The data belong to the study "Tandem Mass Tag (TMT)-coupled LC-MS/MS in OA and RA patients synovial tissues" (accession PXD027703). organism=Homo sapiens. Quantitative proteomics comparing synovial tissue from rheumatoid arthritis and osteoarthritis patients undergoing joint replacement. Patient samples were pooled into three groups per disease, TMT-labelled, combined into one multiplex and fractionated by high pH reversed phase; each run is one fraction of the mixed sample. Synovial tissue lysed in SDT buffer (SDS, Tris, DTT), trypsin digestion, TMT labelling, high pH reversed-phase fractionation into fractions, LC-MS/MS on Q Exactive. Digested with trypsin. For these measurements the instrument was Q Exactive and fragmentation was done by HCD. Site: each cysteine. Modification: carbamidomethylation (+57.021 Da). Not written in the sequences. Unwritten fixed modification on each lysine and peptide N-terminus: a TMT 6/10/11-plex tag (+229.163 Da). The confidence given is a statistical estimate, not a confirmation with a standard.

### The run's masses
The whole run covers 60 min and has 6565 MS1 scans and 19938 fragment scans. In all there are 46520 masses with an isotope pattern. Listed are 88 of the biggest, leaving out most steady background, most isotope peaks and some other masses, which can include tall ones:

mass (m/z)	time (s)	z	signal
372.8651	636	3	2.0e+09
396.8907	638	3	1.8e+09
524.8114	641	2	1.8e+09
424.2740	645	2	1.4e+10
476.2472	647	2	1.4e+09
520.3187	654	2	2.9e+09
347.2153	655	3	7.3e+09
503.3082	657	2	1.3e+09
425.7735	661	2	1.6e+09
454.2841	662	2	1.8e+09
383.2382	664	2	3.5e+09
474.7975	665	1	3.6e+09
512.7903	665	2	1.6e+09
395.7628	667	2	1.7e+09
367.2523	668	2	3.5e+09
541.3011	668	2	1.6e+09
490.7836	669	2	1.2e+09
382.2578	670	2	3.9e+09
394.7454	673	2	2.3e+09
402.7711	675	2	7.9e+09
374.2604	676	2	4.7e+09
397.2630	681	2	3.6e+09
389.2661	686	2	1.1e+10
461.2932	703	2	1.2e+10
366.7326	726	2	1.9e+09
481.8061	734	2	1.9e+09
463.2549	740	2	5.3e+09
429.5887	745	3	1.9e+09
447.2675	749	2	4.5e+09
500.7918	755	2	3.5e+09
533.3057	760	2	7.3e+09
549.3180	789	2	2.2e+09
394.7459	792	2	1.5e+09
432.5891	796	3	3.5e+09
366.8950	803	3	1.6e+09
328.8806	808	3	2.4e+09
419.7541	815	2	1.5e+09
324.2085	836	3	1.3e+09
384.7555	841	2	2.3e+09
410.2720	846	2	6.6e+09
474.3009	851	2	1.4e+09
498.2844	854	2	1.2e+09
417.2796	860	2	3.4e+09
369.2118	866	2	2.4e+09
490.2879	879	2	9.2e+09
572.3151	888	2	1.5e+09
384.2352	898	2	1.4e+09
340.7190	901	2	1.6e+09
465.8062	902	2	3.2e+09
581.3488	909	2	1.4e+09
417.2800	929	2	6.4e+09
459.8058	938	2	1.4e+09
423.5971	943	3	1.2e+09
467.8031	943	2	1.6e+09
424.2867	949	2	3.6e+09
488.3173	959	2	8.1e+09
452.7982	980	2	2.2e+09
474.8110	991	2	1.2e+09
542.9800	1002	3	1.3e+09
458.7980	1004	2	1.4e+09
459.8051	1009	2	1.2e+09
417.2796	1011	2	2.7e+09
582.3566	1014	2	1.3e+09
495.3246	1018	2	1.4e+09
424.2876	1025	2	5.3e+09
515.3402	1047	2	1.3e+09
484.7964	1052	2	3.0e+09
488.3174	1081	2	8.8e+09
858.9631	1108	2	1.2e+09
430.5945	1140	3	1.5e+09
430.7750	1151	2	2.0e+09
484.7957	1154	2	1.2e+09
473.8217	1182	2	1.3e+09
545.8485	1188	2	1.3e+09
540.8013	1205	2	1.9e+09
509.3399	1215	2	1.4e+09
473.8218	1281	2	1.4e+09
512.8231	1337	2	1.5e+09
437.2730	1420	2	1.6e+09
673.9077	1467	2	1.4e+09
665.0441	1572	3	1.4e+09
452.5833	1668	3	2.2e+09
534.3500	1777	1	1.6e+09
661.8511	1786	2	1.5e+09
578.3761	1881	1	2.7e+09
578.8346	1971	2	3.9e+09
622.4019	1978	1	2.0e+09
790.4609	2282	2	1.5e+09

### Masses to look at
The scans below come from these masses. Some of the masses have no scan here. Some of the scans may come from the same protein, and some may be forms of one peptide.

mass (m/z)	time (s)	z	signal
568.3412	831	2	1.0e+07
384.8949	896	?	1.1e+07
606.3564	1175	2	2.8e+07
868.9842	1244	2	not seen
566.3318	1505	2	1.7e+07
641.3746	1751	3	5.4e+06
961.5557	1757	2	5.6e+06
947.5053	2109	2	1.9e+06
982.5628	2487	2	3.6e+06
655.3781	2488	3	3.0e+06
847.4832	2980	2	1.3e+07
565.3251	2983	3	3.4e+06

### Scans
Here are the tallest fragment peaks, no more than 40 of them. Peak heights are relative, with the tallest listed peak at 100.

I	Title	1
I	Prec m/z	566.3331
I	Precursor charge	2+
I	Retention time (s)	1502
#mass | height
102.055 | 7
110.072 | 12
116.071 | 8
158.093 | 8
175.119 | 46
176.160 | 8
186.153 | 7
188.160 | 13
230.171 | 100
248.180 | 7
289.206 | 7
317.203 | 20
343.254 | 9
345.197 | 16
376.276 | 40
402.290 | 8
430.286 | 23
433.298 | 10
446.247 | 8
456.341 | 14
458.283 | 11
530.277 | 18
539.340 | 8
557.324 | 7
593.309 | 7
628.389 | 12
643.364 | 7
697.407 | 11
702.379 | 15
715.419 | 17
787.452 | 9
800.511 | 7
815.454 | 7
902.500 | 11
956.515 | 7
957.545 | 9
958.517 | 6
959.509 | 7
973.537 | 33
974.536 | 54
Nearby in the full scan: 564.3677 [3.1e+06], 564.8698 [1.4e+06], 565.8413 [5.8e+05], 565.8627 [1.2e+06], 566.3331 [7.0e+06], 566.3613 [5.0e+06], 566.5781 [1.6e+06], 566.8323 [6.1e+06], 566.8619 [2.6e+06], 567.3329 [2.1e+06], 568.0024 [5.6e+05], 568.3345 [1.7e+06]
Proposed peptide: SLPTSLER 98%
Fragment annotation: imm(E) = 102.055, y1-NH3 = 158.093, y1 = 175.119, intact tag = 230.171, a1 = 289.206, b1 = 317.203, a2 = 402.290, b2 = 430.286, precursor-H2O++ = 557.324, b4 = 628.389, b5-H2O = 697.407, y6 = 702.379, b5 = 715.419, b7 = 957.545

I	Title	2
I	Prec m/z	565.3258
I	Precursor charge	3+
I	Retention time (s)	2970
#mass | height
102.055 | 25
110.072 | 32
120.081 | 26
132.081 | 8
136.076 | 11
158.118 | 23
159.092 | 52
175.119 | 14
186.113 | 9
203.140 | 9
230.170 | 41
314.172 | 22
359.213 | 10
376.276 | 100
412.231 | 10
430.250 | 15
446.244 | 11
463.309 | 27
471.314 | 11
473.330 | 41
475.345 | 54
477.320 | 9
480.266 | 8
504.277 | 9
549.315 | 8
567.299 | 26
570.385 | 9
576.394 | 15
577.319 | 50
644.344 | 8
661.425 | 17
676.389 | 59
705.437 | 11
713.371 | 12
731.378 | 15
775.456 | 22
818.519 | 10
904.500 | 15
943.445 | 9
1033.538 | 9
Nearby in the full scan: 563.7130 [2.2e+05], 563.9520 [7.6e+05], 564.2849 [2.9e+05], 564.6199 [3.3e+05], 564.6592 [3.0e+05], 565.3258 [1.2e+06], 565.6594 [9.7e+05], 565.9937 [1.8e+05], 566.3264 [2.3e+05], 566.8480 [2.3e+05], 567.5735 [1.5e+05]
Proposed peptide: EAFVVEEWVK 99%
Fragment annotation: imm(E) = 102.055, imm(F) = 120.081, imm(W) = 159.092, intact tag = 230.170, b1 = 359.213, y1 = 376.276, b2 = 430.250, y2 = 475.345, b3 = 577.319, y3 = 661.425, b4 = 676.389, b5 = 775.456, b6 = 904.500, b7 = 1033.538

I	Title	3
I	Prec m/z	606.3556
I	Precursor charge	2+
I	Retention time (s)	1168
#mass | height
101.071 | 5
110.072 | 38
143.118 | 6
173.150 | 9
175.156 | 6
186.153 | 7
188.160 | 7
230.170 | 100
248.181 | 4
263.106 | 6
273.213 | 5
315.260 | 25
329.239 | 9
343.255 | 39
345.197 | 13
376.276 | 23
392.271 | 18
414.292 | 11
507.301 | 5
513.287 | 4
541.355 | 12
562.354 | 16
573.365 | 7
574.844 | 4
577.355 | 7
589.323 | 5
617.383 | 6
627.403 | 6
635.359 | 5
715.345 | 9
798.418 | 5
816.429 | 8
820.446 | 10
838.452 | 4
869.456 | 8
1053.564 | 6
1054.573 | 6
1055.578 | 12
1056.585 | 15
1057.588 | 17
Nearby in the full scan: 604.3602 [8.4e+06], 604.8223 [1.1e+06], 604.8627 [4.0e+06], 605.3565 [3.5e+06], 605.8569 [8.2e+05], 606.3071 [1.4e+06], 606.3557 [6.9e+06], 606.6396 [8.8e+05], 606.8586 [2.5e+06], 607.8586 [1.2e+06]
Proposed peptide: LAYSN[Deamidated]GK 80%; or anything else 20%
Fragment annotation: intact tag = 230.170, a1 = 315.260, b1 = 343.255, y1 = 376.276, b2 = 414.292, b3 = 577.355, y4 = 635.359, y5 = 798.418, y6 = 869.456

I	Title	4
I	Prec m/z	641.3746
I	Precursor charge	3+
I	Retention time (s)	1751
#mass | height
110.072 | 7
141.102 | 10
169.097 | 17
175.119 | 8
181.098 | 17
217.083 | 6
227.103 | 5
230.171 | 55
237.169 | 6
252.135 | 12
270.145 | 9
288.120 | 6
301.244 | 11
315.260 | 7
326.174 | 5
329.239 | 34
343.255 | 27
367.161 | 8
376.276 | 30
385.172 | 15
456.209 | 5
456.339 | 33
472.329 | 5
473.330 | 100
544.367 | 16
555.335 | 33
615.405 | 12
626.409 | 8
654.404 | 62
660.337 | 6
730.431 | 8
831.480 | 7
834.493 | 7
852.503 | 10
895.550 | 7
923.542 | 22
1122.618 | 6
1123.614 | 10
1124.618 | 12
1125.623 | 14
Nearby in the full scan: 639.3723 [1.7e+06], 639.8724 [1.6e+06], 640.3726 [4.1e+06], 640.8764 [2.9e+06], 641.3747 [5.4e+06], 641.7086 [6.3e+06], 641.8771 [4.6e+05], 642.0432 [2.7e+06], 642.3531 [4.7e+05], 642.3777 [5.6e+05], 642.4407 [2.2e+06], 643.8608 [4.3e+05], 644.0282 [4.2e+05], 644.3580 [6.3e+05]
Proposed peptide: VPEVPTAPATDAAPK 99%
Fragment annotation: AP-CO internal = 141.102, AP internal = 169.097, TD internal = 217.083, PE internal = 227.103, intact tag = 230.171, y2++ = 237.169, PTA-H2O internal = 252.135, PTA internal = 270.145, ATD internal = 288.120, a1 = 301.244, PEV internal = 326.174, b1 = 329.239, y1 = 376.276, PATD internal = 385.172, PATDA internal = 456.209, y2 = 473.330, y3 = 544.367, b3 = 555.335, y4 = 615.405, a4 = 626.409, b4 = 654.404, y5 = 730.431, y6 = 831.480, b6-H2O = 834.493, b6 = 852.503, a7 = 895.550, b7 = 923.542

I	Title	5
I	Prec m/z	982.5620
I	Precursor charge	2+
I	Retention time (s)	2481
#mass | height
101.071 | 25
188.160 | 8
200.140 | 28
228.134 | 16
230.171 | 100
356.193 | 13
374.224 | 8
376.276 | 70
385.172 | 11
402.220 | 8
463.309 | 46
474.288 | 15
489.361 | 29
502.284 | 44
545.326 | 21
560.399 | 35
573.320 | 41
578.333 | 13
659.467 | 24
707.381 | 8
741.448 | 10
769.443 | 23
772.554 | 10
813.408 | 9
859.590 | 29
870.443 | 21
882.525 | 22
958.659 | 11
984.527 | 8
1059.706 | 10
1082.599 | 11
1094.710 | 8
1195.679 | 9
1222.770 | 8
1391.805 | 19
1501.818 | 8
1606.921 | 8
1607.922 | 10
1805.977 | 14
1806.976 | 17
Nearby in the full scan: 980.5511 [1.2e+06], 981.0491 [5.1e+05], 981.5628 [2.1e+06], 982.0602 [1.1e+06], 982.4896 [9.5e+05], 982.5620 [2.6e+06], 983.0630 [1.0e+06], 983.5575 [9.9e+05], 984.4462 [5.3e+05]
Proposed peptide: SGQAPVLVIYEDSK 99%
Fragment annotation: imm(Q) = 101.071, intact tag = 230.171, b2 = 374.224, y1 = 376.276, y2 = 463.309, a3 = 474.288, b3 = 502.284, a4 = 545.326, b4 = 573.320, y3 = 578.333, y4 = 707.381, a6 = 741.448, b6 = 769.443, y5 = 870.443, b7 = 882.525, y7 = 1082.599, y8 = 1195.679, y10 = 1391.805, b12 = 1501.818

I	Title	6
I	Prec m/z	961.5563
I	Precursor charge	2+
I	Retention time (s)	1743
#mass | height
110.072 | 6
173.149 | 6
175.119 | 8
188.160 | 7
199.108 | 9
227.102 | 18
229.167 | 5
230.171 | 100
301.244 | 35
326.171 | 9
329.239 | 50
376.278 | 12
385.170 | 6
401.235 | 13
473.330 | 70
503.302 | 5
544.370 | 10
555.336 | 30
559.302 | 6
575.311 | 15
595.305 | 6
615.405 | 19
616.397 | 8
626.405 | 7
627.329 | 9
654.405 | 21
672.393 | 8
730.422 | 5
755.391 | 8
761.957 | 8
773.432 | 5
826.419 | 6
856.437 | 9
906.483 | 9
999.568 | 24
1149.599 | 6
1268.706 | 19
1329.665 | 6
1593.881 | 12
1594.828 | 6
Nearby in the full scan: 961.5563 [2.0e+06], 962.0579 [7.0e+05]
Same neutral mass as scan 4, in a different charge state and at about the same time. Shared peaks include scan 4's b1, b3, b4, y1, y2, y3, y4 and y5.
Proposed peptide: VPEVPTAPATDAAPK 99%
Fragment annotation: PT internal = 199.108, PE internal = 227.102, intact tag = 230.171, a1 = 301.244, PEV internal = 326.171, b1 = 329.239, y1 = 376.278, PATD internal = 385.170, y2 = 473.330, y3 = 544.370, b3 = 555.336, y4 = 615.405, a4 = 626.405, b4 = 654.405, y5 = 730.422, y8 = 999.568, y11 = 1268.706, y14 = 1593.881

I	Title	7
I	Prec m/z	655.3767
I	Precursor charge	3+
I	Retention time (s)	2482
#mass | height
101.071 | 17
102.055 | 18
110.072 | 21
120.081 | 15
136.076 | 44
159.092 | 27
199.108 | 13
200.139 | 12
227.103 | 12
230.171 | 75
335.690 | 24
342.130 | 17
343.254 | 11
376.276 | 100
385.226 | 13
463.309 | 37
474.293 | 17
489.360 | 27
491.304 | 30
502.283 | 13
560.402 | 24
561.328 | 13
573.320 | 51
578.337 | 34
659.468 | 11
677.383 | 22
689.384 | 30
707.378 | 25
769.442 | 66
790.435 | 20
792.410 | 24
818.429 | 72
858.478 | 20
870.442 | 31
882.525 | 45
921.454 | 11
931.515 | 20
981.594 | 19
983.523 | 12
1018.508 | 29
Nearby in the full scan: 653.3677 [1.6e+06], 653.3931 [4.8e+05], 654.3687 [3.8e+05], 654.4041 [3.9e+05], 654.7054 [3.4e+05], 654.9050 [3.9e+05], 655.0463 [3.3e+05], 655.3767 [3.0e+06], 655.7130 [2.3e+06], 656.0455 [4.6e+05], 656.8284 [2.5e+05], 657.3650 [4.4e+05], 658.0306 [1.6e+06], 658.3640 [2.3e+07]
Same neutral mass as scan 5, at another charge and at about the same time. Recurring here: scan 5's b4, b6, b7, y1, y2, y3, y4 and y5.
Proposed peptide: SGQAPVLVIYEDSK 99%
Fragment annotation: imm(Q) = 101.071, imm(E) = 102.055, imm(Y) = 136.076, intact tag = 230.171, y1 = 376.276, y2 = 463.309, a3 = 474.293, b3 = 502.283, b4 = 573.320, y3 = 578.337, y4 = 707.378, b6 = 769.442, y5 = 870.442, b7 = 882.525, b8 = 981.594, y6 = 983.523

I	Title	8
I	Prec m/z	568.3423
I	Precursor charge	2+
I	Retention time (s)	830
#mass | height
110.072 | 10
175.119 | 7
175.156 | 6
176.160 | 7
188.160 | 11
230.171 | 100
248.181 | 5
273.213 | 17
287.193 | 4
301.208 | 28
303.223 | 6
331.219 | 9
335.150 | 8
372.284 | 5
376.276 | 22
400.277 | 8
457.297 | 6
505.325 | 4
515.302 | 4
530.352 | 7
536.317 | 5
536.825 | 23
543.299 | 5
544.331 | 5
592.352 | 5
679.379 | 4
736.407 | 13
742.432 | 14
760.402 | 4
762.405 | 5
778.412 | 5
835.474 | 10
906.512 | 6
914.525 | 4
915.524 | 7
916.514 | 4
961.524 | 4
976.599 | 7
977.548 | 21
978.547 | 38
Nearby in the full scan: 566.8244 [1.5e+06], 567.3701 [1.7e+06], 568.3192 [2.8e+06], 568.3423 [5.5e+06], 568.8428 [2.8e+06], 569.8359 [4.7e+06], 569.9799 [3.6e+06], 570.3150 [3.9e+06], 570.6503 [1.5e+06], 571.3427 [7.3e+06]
Proposed peptide: AVGSSEK 99%
Fragment annotation: intact tag = 230.171, a1 = 273.213, b1 = 301.208, a2 = 372.284, y1 = 376.276, b2 = 400.277, b3 = 457.297, b4 = 544.331, y3 = 592.352, y4 = 679.379, y5 = 736.407, b6 = 760.402, y6 = 835.474

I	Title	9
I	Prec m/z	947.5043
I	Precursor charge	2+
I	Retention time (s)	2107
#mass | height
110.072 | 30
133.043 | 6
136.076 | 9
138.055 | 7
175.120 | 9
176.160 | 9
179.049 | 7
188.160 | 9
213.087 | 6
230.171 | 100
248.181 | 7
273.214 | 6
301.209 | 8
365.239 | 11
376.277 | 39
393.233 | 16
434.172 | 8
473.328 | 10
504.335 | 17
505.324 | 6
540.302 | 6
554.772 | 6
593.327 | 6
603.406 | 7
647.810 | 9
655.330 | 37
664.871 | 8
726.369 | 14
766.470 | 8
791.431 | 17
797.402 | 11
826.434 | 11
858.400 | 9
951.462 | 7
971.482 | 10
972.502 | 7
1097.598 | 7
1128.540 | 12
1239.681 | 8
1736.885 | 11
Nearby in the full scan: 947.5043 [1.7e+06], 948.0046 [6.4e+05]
Proposed peptide: YFDAATTEYVQK 99%
Fragment annotation: imm(Y) = 136.076, intact tag = 230.171, a1 = 365.239, y1 = 376.277, b1 = 393.233, y2 = 504.335, b2 = 540.302, y3 = 603.406, b3 = 655.330, b4 = 726.369, y4 = 766.470, b5 = 797.402, y7 = 1097.598, b8 = 1128.540, y9 = 1239.681

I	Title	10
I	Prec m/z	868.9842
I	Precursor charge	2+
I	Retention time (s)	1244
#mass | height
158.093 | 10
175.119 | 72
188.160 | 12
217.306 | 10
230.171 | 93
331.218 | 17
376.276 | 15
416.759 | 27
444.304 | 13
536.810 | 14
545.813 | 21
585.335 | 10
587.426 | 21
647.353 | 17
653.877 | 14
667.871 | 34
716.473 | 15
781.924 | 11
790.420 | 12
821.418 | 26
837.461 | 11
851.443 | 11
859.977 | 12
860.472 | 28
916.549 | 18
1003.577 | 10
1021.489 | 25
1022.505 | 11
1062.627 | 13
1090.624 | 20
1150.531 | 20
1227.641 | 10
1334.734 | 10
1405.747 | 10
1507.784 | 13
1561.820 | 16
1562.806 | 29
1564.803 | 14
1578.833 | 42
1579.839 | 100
Proposed peptide: KEAESSPFVER 99%
Fragment annotation: y1-NH3 = 158.093, y1 = 175.119, intact tag = 230.171, b6-H2O++ = 536.810, b6++ = 545.813, b7-H2O++ = 585.335, b1 = 587.426, y5 = 647.353, b8++ = 667.871, b2 = 716.473, b10++ = 781.924, y7 = 821.418, precursor-H2O++ = 859.977, precursor-NH3++ = 860.472, b4 = 916.549, b5 = 1003.577, y9 = 1021.489, b6 = 1090.624, y10 = 1150.531, b8 = 1334.734

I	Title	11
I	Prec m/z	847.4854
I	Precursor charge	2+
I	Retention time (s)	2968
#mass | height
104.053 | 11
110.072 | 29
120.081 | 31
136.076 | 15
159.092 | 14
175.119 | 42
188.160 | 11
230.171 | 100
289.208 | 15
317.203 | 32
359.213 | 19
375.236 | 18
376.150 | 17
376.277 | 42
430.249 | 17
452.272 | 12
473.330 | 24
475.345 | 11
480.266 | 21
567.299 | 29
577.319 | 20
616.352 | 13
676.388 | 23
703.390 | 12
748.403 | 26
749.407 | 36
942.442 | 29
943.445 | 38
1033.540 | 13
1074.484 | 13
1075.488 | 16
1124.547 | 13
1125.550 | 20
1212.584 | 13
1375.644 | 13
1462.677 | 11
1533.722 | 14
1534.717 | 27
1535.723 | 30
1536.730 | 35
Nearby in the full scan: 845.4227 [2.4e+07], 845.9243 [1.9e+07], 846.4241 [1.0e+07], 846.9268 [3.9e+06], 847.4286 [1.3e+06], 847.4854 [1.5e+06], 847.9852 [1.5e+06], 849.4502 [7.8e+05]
The same neutral mass as scan 2, at another charge and at about the same time. Shared peaks include that scan's b1, b2, b3, b4, b7, y1 and y2.
Proposed peptide: EAFVVEEWVK 99%
Fragment annotation: imm(F) = 120.081, imm(W) = 159.092, intact tag = 230.171, b1 = 359.213, y1 = 376.277, b2 = 430.249, y2 = 475.345, b3 = 577.319, b4 = 676.388, b7 = 1033.540

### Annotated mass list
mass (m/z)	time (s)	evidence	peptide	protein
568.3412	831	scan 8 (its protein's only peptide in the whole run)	AVGSSEK	TAP1 (rests on one peptide)
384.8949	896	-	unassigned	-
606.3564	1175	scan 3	LAYSN[Deamidated]GK (uncertain)	XPO1, if the peptide is right
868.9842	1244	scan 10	KEAESSPFVER	HSP90B1
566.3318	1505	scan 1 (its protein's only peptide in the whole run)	SLPTSLER	FPR2 (or a close relative) (rests on one peptide)
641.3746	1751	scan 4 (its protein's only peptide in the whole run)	VPEVPTAPATDAAPK	SEPTIN9 (rests on one peptide)
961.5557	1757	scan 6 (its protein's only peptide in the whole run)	VPEVPTAPATDAAPK	SEPTIN9 (rests on one peptide)
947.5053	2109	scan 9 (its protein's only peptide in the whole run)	YFDAATTEYVQK	FBP2 (rests on one peptide)
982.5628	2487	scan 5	SGQAPVLVIYEDSK	IGLV3-10
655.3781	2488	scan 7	SGQAPVLVIYEDSK	IGLV3-10
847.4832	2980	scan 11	EAFVVEEWVK	COPB2
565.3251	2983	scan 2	EAFVVEEWVK	COPB2